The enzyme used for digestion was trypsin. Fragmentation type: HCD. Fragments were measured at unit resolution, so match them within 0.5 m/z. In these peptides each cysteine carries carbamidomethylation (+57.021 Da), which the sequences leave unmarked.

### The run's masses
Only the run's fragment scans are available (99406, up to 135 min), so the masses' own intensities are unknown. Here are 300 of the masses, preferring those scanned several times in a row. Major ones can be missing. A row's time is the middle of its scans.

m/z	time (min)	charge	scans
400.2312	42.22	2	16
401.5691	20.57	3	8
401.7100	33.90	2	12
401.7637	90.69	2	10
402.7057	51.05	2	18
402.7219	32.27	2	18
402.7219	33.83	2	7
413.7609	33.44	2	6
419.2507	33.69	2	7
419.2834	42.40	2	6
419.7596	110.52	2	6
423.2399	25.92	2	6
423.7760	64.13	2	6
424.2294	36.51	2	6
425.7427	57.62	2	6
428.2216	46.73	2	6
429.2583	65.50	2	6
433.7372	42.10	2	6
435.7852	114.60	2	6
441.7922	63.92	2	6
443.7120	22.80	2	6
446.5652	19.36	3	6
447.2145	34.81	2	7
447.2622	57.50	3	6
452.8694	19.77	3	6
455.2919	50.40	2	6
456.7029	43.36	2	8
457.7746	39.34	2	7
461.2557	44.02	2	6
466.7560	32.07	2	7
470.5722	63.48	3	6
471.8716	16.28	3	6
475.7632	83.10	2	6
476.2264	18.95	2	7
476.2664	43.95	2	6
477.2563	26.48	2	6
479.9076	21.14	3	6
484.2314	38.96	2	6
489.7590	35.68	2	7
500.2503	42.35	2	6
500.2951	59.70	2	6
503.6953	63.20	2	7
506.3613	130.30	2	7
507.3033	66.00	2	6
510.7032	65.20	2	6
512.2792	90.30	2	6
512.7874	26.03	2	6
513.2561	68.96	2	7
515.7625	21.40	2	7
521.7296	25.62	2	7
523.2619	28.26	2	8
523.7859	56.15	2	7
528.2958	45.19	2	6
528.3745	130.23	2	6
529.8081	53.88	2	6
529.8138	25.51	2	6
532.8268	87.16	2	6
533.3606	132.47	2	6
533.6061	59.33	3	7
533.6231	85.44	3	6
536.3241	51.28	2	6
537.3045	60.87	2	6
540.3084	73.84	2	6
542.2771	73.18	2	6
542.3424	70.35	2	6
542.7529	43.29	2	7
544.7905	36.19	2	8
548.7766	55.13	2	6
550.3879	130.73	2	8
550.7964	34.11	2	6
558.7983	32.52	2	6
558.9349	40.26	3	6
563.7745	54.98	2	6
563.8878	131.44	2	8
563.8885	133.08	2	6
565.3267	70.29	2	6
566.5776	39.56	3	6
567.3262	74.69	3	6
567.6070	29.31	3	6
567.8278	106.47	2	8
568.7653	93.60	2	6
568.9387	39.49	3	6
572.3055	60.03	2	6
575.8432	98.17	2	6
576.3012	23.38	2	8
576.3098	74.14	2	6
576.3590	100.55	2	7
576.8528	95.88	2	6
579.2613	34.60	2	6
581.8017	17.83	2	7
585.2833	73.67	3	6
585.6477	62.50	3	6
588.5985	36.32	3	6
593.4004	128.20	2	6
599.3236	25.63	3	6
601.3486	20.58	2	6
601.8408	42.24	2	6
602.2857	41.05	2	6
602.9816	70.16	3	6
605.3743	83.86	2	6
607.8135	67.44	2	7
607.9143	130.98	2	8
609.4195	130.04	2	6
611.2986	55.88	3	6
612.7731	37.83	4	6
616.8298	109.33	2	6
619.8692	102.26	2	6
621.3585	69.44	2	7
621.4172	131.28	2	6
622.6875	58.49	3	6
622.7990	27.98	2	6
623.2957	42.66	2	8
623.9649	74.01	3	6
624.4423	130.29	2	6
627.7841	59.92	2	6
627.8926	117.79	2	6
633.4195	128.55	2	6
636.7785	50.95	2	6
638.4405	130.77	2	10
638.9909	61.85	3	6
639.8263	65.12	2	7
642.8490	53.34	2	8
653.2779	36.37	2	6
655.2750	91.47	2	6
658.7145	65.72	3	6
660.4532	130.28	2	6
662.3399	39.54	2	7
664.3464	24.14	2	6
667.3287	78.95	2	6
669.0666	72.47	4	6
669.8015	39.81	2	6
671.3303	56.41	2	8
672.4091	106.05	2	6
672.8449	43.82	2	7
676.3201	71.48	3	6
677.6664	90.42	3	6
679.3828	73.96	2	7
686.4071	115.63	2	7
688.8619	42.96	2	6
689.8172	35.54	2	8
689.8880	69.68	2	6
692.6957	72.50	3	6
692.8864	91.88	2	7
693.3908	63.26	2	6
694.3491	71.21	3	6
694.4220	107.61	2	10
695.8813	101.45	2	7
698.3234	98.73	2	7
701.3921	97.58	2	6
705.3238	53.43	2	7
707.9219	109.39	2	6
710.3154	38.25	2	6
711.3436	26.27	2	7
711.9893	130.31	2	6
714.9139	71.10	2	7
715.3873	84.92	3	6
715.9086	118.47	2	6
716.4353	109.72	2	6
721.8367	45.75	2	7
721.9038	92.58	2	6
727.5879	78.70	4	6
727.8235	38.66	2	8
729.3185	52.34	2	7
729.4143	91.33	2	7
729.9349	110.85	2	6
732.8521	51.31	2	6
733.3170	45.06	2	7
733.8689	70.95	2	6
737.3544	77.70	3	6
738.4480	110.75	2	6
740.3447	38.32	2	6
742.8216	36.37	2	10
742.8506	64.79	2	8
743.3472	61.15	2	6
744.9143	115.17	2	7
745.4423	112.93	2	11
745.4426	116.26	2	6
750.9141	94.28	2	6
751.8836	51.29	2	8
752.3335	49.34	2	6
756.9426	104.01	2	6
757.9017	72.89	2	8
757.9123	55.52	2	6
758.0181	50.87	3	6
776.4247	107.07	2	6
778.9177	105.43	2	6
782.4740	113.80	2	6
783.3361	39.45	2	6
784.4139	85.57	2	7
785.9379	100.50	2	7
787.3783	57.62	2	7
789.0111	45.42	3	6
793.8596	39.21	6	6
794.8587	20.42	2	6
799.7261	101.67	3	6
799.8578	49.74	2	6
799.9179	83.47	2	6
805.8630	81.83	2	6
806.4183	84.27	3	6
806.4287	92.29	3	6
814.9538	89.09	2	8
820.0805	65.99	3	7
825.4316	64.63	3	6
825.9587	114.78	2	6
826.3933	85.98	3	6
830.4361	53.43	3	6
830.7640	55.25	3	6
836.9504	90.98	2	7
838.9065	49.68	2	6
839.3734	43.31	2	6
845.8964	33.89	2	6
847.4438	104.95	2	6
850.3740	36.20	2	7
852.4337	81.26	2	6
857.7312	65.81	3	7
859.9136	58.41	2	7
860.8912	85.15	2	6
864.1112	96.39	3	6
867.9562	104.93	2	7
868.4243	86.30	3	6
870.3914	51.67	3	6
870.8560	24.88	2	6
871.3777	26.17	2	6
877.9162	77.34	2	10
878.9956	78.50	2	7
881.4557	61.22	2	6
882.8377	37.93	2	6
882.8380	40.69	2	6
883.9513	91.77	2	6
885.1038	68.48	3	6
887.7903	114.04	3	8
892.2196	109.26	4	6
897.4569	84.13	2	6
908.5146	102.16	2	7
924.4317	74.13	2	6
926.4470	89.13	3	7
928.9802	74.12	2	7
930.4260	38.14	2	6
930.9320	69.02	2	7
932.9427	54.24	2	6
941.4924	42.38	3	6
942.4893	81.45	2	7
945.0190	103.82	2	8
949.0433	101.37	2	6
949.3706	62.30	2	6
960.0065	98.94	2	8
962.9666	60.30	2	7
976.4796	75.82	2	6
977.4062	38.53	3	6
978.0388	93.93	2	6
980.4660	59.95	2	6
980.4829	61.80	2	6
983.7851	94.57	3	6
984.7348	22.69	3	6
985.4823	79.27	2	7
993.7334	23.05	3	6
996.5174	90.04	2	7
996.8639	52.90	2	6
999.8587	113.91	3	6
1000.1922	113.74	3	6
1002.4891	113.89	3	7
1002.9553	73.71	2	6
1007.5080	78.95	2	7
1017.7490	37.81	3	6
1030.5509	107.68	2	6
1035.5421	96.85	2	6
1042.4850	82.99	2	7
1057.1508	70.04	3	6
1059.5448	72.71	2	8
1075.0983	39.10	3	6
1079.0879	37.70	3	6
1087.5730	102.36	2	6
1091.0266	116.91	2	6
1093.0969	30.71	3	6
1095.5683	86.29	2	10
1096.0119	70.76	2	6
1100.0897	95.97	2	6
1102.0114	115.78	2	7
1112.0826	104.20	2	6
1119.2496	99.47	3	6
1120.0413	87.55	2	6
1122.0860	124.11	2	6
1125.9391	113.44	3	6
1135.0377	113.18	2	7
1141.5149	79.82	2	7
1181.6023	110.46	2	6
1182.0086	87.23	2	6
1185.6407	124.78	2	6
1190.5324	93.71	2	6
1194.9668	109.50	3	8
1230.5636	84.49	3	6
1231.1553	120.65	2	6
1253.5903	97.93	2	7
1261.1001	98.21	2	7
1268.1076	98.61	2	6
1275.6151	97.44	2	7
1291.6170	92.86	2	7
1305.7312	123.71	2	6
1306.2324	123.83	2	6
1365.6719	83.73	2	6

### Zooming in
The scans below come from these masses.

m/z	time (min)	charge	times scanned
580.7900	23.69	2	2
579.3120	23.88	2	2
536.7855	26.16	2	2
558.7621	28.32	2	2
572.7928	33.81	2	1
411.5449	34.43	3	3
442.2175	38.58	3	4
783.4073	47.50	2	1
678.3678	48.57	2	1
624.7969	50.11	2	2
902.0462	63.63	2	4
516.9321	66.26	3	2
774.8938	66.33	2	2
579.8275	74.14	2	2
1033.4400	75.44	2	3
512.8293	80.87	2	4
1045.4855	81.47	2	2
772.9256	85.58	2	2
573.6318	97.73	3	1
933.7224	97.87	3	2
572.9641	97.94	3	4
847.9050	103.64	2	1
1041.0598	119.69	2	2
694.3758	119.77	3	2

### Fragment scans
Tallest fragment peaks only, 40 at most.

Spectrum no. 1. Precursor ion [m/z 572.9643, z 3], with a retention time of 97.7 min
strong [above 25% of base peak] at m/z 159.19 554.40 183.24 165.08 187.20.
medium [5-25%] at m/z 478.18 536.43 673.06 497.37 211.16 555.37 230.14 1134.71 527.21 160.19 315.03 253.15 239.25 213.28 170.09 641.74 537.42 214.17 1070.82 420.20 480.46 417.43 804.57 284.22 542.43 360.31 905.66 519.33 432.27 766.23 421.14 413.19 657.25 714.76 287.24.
Assigned peaks: nothing assigned
First choice: unassigned

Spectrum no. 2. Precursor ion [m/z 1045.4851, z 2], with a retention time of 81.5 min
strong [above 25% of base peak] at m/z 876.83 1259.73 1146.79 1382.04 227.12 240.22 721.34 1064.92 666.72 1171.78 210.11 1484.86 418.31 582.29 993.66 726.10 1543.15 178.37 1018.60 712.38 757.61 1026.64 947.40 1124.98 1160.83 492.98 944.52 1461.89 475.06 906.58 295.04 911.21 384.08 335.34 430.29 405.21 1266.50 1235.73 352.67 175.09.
Assigned peaks: nothing assigned
First choice: no reliable match

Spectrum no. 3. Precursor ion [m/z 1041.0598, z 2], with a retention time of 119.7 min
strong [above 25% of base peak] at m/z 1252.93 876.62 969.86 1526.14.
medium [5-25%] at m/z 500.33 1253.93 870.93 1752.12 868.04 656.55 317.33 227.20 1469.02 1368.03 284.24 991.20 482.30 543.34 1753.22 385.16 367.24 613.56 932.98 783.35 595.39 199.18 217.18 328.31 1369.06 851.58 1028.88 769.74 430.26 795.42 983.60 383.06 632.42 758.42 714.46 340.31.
Assigned peaks:
317.33,y3
430.26,y4
656.55,y6
769.74,y7
870.93,y8
969.86,y9
1252.93,y12
1368.03,y13
1469.02,y14
1526.14,y15
1752.12,y17
876.62,y17²⁺
983.60,y19²⁺
217.18,b2
613.56,b6
714.46,b7
199.18,b2-H2O
595.39,b6-H2O
543.34,y5 or y10²⁺
1253.93,y12 iso1
1369.06,y13 iso1
1753.22,y17 iso1
First choice: DTLPEGTDPADVTLLLLAAR
Reliability: secure

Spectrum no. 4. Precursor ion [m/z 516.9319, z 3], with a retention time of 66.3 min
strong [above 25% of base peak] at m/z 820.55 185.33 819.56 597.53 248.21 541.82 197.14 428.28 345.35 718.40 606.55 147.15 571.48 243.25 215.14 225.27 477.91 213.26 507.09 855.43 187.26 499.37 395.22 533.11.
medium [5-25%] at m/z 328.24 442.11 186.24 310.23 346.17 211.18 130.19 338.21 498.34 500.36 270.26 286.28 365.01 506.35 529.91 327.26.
Assigned peaks:
147.15,y1
248.21,y2
571.48,y5
718.40,y6
855.43,y7
428.28,y7²⁺
477.91,y8²⁺
506.35,y9²⁺
541.82,y10²⁺
606.55,y11²⁺
225.27,b2
338.21,b3
130.19,y1-NH3
197.14,a2
310.23,a3
286.28,y5²⁺ or y7³⁺
First choice: (pyro)-QLLEAGVHFGHETK
Reliability: secure

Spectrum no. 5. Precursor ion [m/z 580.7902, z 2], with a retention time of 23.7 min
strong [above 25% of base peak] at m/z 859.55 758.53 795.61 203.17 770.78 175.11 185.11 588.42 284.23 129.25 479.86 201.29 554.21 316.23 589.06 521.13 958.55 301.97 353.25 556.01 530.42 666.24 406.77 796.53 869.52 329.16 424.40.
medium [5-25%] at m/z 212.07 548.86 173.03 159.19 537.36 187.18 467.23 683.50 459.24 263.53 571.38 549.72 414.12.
Assigned peaks:
459.24,y3
588.42,y4
758.53,y6
859.55,y7
958.55,y8
479.86,y8²⁺
530.42,y9²⁺
203.17,b2
571.38,y4-NH3
185.11,b2-H2O
284.23,b3-H2O
175.11,y1 or a2
First choice: TTVTGIEM(ox)HR
Reliability: secure

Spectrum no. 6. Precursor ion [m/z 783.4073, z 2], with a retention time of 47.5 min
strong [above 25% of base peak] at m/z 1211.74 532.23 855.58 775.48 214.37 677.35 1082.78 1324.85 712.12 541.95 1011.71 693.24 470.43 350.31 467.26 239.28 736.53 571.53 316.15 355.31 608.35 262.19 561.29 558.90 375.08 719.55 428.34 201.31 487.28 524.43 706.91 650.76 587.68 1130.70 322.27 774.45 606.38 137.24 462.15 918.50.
Against scan 4, the neutral mass is about 17.03 Da heavier. Recurring here: that scan's y5, y7, y7²⁺, y10²⁺ and y11²⁺. Moved by the same mass: scan 4's b3 to 355.31.
Assigned peaks:
571.53,y5
855.58,y7
428.34,y7²⁺
1011.71,y9
1082.78,y10
541.95,y10²⁺
1211.74,y11
606.38,y11²⁺
1324.85,y12
719.55,y13²⁺
355.31,b3
214.37,a2
774.45,precursor-H2O²⁺
First choice: QLLEAGVHFGHETK
Reliability: secure

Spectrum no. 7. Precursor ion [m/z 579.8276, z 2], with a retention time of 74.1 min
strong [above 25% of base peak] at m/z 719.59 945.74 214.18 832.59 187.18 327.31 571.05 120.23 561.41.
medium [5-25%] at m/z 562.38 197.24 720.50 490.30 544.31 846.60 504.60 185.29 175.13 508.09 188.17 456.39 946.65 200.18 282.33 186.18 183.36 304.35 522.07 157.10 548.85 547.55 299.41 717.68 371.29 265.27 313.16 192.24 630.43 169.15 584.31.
Assigned peaks:
175.13,y1
304.35,y2
504.60,y4
719.59,y6
832.59,y7
945.74,y8
214.18,b2
327.31,b3
157.10,y1-H2O
197.24,b2-NH3
299.41,a3
571.05,precursor-H2O²⁺
720.50,y6 iso1
946.65,y8 iso1
First choice: VNLLSQLSER
Reliability: secure

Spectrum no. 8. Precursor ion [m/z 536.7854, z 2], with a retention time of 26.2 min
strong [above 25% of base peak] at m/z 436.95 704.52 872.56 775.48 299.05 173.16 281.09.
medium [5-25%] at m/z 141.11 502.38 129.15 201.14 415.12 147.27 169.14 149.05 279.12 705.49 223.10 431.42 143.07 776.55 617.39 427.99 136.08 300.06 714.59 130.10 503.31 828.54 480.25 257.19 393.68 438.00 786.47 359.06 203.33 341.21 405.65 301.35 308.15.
Assigned peaks:
147.27,y1
431.42,y4
502.38,y5
617.39,y6
704.52,y7
775.48,y8
872.56,y9
436.95,y9²⁺
480.25,y10²⁺
201.14,b2
129.15,y1-H2O
173.16,a2
341.21,a4
705.49,y7 iso1
776.55,y8 iso1
First choice: LSPASDAGQVK
Reliability: secure

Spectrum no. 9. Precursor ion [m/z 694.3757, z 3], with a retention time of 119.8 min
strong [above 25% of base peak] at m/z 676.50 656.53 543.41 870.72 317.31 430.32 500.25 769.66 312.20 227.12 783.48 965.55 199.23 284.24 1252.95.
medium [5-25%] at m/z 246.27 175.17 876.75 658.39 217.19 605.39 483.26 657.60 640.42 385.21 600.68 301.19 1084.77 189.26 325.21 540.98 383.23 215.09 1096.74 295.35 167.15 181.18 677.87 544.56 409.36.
Same neutral mass as scan 3, in a different charge state and at about the same time. Shared peaks include scan 3's b2, y3, y4, y6, y7, y8, y12 and y17²⁺.
Assigned peaks:
175.17,y1
246.27,y2
317.31,y3
430.32,y4
543.41,y5
656.53,y6
769.66,y7
870.72,y8
1084.77,y10
1252.95,y12
876.75,y17²⁺
217.19,b2
199.23,b2-H2O
312.20,b3-H2O
409.36,b4-H2O
189.26,a2
544.56,y5 iso1
657.60,y6 iso1
First choice: DTLPEGTDPADVTLLLLAAR
Reliability: secure

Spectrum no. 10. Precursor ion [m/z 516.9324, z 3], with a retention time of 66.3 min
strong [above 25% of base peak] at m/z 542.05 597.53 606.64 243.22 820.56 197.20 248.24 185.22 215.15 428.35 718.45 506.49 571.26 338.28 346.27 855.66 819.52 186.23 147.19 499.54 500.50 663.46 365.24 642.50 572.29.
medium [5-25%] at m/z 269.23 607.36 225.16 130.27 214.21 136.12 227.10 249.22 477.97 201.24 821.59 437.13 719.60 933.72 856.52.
Same precursor as scan 4 and at about the same time. The peaks in common include that scan's y2, y5, y6, y7²⁺, y8²⁺, y9²⁺, y10²⁺ and y11²⁺.
Assigned peaks:
147.19,y1
248.24,y2
571.26,y5
718.45,y6
428.35,y7²⁺
477.97,y8²⁺
506.49,y9²⁺
542.05,y10²⁺
606.64,y11²⁺
225.16,b2
338.28,b3
642.50,b12-H2O²⁺
197.20,a2
First choice: (pyro)-QLLEAGVHFGHETK
Reliability: secure

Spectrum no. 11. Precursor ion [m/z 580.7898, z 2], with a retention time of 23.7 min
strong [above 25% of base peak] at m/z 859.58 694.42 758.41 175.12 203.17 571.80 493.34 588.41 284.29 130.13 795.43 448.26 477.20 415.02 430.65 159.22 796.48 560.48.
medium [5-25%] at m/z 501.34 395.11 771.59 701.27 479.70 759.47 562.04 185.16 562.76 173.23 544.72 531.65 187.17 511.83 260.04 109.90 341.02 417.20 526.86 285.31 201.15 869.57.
Same precursor as scan 5 and at about the same time. Recurring here: that scan's b2, y4, y6, y7 and y8²⁺.
Assigned peaks:
588.41,y4
701.27,y5
758.41,y6
859.58,y7
479.70,y8²⁺
203.17,b2
185.16,b2-H2O
284.29,b3-H2O
175.12,y1 or a2
571.80,precursor-H2O²⁺
109.90,imm(H)
759.47,y6 iso1
First choice: TTVTGIEM(ox)HR
Reliability: secure

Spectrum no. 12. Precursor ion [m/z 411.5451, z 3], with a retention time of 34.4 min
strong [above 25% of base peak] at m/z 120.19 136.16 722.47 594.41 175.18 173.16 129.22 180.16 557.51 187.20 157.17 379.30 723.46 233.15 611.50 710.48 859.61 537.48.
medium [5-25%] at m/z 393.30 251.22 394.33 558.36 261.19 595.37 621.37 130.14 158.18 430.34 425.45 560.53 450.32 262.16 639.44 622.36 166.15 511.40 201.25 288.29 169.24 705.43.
Assigned peaks:
175.18,y1
379.30,y3
450.32,y4
537.48,y5
594.41,y6
722.47,y7
859.61,y8
430.34,y8²⁺
560.53,y10²⁺
261.19,b2
511.40,b4
639.44,b5
157.17,y1-H2O
705.43,y7-NH3
621.37,b5-H2O
233.15,a2
120.19,imm(F)
595.37,y6 iso1
723.46,y7 iso1
First choice: IM(ox)IHQGSAGFR
Reliability: secure

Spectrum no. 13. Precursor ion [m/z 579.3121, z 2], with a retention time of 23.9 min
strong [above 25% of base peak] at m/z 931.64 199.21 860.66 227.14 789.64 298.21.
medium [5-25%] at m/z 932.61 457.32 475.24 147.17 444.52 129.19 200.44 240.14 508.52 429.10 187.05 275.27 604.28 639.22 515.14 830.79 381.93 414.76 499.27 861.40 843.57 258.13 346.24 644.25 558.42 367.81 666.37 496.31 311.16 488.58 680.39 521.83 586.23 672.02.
Assigned peaks: nothing assigned
First choice: no reliable match

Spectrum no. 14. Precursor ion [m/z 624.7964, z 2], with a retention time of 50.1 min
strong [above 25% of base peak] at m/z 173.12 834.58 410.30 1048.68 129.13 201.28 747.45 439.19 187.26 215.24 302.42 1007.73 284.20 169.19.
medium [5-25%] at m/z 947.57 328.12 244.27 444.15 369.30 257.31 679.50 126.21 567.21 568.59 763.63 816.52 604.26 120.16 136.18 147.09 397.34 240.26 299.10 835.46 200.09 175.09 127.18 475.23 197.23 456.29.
Assigned peaks:
328.12,y3
456.29,y4
747.45,y6
834.58,y7
947.57,y8
1048.68,y9
201.28,b2
302.42,b3
816.52,y7-H2O
284.20,b3-H2O
397.34,b4-H2O
173.12,a2
136.18,imm(Y)
835.46,y7 iso1
First choice: SLTLSYQQGDH
Reliability: secure

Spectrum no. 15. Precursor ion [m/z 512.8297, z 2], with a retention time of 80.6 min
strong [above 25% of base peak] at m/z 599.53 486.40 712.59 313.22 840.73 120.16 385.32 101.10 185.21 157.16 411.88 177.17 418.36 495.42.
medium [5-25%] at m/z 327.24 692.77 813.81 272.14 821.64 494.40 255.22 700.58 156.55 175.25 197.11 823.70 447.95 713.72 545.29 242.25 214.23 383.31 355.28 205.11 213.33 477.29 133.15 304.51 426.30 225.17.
Assigned peaks:
175.25,y1
272.14,y2
385.32,y3
486.40,y4
599.53,y5
712.59,y6
840.73,y7
185.21,b2
313.22,b3
426.30,b4
255.22,y2-NH3
157.16,a2 or y1-H2O
713.72,y6 iso1
First choice: ALQLLTLPR
Reliability: secure

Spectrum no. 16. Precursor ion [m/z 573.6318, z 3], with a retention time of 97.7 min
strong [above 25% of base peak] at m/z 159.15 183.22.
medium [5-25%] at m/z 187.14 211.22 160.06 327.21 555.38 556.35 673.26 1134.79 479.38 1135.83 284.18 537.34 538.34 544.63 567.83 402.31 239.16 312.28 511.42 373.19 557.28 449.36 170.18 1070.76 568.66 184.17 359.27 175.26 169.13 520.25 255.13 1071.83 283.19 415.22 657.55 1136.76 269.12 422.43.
Assigned peaks: nothing assigned
First choice: no peptide assigned

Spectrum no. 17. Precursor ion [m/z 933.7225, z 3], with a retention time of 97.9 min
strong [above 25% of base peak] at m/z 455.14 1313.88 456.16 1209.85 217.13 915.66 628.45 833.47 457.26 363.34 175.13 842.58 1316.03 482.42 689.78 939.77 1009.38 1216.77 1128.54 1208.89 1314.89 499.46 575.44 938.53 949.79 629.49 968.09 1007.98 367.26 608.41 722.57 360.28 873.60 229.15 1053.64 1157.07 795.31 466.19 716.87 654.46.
Assigned peaks:
175.13,y1
575.44,y5
722.57,y6
938.53,y8
1053.64,y9
1216.77,y10
217.13,b2
795.31,b8
1009.38,b10
654.46,a7
First choice: TDADAADLITSDCDPYDSEFITGER with a sodium ion in place of a proton (+21.982 Da) (unlocalised)
Reliability: uncertain

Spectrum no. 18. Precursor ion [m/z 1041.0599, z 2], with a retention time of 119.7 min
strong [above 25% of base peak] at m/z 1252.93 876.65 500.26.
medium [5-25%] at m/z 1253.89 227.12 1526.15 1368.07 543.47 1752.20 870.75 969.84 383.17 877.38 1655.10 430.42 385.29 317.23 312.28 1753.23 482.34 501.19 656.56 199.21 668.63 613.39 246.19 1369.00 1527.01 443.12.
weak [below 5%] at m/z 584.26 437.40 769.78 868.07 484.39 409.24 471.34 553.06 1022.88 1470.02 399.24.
The same neutral mass as scan 9, at another charge and at about the same time. Recurring here: scan 9's y3, y4, y5, y6, y7, y8, y12 and y17²⁺.
Assigned peaks:
246.19,y2
317.23,y3
430.42,y4
543.47,y5
656.56,y6
769.78,y7
870.75,y8
969.84,y9
1252.93,y12
1368.07,y13
1526.15,y15
1655.10,y16
1752.20,y17
876.65,y17²⁺
613.39,b6
199.21,b2-H2O
312.28,b3-H2O
409.24,b4-H2O
399.24,a4
1253.89,y12 iso1
1369.00,y13 iso1
1527.01,y15 iso1
1753.23,y17 iso1
First choice: DTLPEGTDPADVTLLLLAAR
Reliability: secure

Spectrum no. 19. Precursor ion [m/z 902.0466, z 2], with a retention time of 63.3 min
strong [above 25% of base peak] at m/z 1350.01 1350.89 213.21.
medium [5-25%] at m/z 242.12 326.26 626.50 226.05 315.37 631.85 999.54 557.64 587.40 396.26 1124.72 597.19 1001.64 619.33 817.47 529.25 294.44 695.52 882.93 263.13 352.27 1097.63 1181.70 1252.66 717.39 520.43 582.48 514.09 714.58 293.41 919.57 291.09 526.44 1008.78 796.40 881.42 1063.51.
Assigned peaks:
529.25,y5
1124.72,y12
1181.70,y13
1252.66,y14
1350.01,y15
796.40,y17²⁺
213.21,b2
326.26,b3
695.52,y7-H2O
582.48,y13-H2O²⁺ or y6-H2O
1350.89,y15 iso1
First choice: VLLKPAGPGTGVIAGTVPR
Reliability: secure

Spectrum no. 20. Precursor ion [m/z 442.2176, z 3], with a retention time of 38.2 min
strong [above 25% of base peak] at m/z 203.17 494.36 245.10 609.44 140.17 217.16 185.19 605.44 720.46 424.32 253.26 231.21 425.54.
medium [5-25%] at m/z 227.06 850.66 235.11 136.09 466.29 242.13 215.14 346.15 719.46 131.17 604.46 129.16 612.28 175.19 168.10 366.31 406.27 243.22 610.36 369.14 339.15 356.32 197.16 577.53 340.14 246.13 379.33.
Assigned peaks: nothing assigned
First choice: no reliable match

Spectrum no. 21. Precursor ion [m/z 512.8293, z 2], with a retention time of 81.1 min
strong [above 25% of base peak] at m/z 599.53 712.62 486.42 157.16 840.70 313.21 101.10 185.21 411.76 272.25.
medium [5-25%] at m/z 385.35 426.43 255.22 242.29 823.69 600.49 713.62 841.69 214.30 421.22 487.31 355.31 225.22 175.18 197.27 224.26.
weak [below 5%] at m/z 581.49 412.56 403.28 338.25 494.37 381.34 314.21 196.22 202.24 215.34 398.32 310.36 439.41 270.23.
The same precursor as scan 15. Shared peaks include scan 15's b4, y1, y2, y3, y4, y5, y6 and y7.
Assigned peaks:
175.18,y1
272.25,y2
385.35,y3
486.42,y4
599.53,y5
712.62,y6
840.70,y7
421.22,y7²⁺
185.21,b2
313.21,b3
426.43,b4
255.22,y2-NH3
581.49,y5-H2O
823.69,y7-NH3
398.32,a4
157.16,a2 or y1-H2O
487.31,y4 iso1
600.49,y5 iso1
713.62,y6 iso1
841.69,y7 iso1
First choice: ALQLLTLPR
Reliability: secure

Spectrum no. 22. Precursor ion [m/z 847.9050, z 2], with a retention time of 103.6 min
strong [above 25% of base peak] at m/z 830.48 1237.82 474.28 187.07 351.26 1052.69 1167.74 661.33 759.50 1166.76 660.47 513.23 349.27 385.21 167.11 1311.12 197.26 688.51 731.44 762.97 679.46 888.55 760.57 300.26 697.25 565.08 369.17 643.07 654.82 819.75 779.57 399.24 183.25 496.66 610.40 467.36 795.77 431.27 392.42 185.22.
Assigned peaks:
474.28,y3
660.47,y5
759.50,y6
888.55,y7
1166.76,y9
1237.82,y10
654.82,y11²⁺
187.07,b2
300.26,b3
369.17,b4-H2O
First choice: EGLSAADYEVADWLR
Reliability: secure

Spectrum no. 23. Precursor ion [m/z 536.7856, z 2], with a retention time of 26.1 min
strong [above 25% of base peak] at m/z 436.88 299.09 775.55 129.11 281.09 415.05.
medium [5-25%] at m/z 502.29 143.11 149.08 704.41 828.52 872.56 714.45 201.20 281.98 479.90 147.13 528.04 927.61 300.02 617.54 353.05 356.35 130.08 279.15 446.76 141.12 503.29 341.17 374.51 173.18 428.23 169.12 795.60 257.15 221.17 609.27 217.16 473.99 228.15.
The same precursor as scan 8 and at about the same time. Recurring here: that scan's b2, y1, y5, y6, y7, y8, y9 and y9²⁺.
Assigned peaks:
147.13,y1
374.51,y3
502.29,y5
617.54,y6
704.41,y7
353.05,y7²⁺
775.55,y8
872.56,y9
436.88,y9²⁺
201.20,b2
129.11,y1-H2O
228.15,y2-H2O
356.35,y3-H2O
173.18,a2
341.17,a4
528.04,precursor-H2O²⁺
First choice: LSPASDAGQVK
Reliability: secure

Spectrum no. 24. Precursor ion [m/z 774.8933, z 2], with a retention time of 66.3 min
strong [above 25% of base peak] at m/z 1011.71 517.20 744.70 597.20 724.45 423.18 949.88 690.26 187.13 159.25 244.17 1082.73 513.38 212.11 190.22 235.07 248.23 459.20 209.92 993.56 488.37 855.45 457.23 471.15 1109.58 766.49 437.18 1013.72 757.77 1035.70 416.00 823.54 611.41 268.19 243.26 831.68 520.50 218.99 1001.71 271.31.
Against scan 6, the neutral mass is about 17.03 Da lighter. The peaks in common include that scan's y7, y9 and y10.
Assigned peaks:
248.23,y2
855.45,y7
1011.71,y9
1082.73,y10
831.68,b8
1035.70,b10
520.50,b5-H2O
First choice: (pyro)-QLLEAGVHFGHETK
Reliability: probable

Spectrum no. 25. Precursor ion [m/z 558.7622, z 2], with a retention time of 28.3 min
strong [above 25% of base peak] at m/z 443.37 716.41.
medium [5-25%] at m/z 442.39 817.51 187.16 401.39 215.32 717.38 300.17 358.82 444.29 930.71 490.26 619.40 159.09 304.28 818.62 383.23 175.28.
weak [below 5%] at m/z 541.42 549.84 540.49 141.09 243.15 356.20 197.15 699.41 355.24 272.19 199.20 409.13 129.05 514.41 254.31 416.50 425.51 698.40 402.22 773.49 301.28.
Assigned peaks:
175.28,y1
304.28,y2
490.26,y4
619.40,y5
716.41,y6
358.82,y6²⁺
817.51,y7
930.71,y8
187.16,b2
300.17,b3
401.39,b4
698.40,y6-H2O
699.41,y6-NH3
383.23,b4-H2O
272.19,a3
549.84,precursor-H2O²⁺
402.22,b4 iso1
717.38,y6 iso1
818.62,y7 iso1
First choice: GELTPEGEER
Reliability: secure

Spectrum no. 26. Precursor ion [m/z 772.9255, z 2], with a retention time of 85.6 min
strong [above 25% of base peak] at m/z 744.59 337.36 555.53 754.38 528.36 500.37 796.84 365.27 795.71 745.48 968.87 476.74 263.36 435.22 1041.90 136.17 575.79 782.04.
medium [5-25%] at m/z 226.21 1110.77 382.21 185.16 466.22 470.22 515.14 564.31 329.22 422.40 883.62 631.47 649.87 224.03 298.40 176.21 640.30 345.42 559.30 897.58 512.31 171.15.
Assigned peaks:
345.42,y3
555.53,y5
796.84,y7
968.87,y9
1110.77,y11
435.22,b4
559.30,b6-H2O
136.17,imm(Y)
First choice: AYAEAATALQPLLGR
Reliability: probable

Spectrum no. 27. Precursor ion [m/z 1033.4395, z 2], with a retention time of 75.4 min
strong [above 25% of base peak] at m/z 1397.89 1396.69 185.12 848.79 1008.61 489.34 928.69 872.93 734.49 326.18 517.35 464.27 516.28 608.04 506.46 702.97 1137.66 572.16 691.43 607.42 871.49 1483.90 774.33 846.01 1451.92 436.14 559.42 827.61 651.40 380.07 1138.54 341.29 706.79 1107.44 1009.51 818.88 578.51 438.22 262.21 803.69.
Assigned peaks:
516.28,y6
848.79,y9
1008.61,y10
1396.69,y14
1483.90,y15
1009.51,y10 iso1
First choice: SFSFNSPYGACGDCAGIGAK
Reliability: probable

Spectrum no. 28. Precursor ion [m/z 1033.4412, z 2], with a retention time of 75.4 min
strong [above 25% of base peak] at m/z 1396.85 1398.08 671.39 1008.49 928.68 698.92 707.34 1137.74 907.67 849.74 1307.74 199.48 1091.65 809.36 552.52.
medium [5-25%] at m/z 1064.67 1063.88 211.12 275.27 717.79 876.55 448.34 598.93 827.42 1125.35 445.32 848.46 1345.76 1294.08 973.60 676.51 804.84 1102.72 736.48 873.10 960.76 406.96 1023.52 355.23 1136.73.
The same precursor as scan 27 and at about the same time. Recurring here: that scan's y9, y10 and y14.
Assigned peaks:
275.27,y3
445.32,y5
676.51,y7
848.46,y9
1008.49,y10
1136.73,y12
1396.85,y14
698.92,y14²⁺
873.10,y17²⁺
907.67,y18-H2O²⁺
First choice: SFSFNSPYGACGDCAGIGAK
Reliability: probable

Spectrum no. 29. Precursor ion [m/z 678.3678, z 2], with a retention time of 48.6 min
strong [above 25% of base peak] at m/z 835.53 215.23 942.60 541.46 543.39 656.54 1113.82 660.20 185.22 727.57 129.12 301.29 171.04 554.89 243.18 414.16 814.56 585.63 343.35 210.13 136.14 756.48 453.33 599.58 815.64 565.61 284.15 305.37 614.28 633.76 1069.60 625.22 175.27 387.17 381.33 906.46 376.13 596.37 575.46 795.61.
Assigned peaks:
175.27,y1
343.35,y3
543.39,y5
656.54,y6
727.57,y7
814.56,y8
942.60,y9
1113.82,y11
243.18,b2
414.16,b4
215.23,a2
First choice: ELNGQSAITVAPR
Reliability: secure

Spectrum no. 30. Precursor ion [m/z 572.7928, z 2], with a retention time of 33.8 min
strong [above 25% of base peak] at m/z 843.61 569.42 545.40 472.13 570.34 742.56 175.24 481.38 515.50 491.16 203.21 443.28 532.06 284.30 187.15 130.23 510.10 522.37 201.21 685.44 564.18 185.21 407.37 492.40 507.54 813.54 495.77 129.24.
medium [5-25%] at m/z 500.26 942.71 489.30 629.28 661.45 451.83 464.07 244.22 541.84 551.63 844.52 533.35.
Against scan 11, the neutral mass is about 15.99 Da lighter. Shared peaks include scan 11's b2. Shifted by that mass, divided by the ion's charge: that scan's y5 to 685.44, y6 to 742.56, y7 to 843.61, y8²⁺ to 472.13.
Assigned peaks:
443.28,y3
685.44,y5
742.56,y6
843.61,y7
942.71,y8
472.13,y8²⁺
522.37,y9²⁺
203.21,b2
185.21,b2-H2O
284.30,b3-H2O
175.24,y1 or a2
564.18,precursor-H2O²⁺
844.52,y7 iso1
First choice: TTVTGIEMHR
Reliability: secure

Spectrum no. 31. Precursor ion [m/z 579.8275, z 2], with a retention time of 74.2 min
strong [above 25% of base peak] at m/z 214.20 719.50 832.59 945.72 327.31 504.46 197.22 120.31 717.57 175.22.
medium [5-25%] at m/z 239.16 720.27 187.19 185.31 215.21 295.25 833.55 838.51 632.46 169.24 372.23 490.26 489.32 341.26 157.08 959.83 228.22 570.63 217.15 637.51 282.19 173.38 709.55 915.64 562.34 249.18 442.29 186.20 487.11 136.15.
The same precursor as scan 7 and at about the same time. Recurring here: that scan's b2, b3, y1, y4, y6, y7 and y8.
Assigned peaks:
175.22,y1
504.46,y4
632.46,y5
719.50,y6
832.59,y7
945.72,y8
214.20,b2
327.31,b3
197.22,b2-NH3
637.51,b6-H2O
838.51,b8-NH3
833.55,y7 iso1
First choice: VNLLSQLSER
Reliability: secure

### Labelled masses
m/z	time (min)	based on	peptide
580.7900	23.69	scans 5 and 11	TTVTGIEM(ox)HR
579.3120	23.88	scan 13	no label
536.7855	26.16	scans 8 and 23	LSPASDAGQVK
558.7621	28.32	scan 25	GELTPEGEER
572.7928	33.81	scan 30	TTVTGIEMHR
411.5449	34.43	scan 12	IM(ox)IHQGSAGFR
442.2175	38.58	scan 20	no label
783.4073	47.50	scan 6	QLLEAGVHFGHETK
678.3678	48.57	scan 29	ELNGQSAITVAPR
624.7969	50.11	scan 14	SLTLSYQQGDH
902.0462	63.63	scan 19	VLLKPAGPGTGVIAGTVPR
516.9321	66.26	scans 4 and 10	(pyro)-QLLEAGVHFGHETK
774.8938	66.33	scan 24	(pyro)-QLLEAGVHFGHETK
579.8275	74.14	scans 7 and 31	VNLLSQLSER
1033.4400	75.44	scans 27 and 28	SFSFNSPYGACGDCAGIGAK
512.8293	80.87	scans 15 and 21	ALQLLTLPR
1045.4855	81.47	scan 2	no label
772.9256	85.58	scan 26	AYAEAATALQPLLGR
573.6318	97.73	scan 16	no label
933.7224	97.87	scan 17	TDADAADLITSDCDPYDSEFITGER with a sodium ion in place of a proton (+21.982 Da); the site is not settled (only a guess)
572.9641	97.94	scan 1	no label
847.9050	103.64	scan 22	EGLSAADYEVADWLR
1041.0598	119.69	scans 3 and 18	DTLPEGTDPADVTLLLLAAR
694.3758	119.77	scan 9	DTLPEGTDPADVTLLLLAAR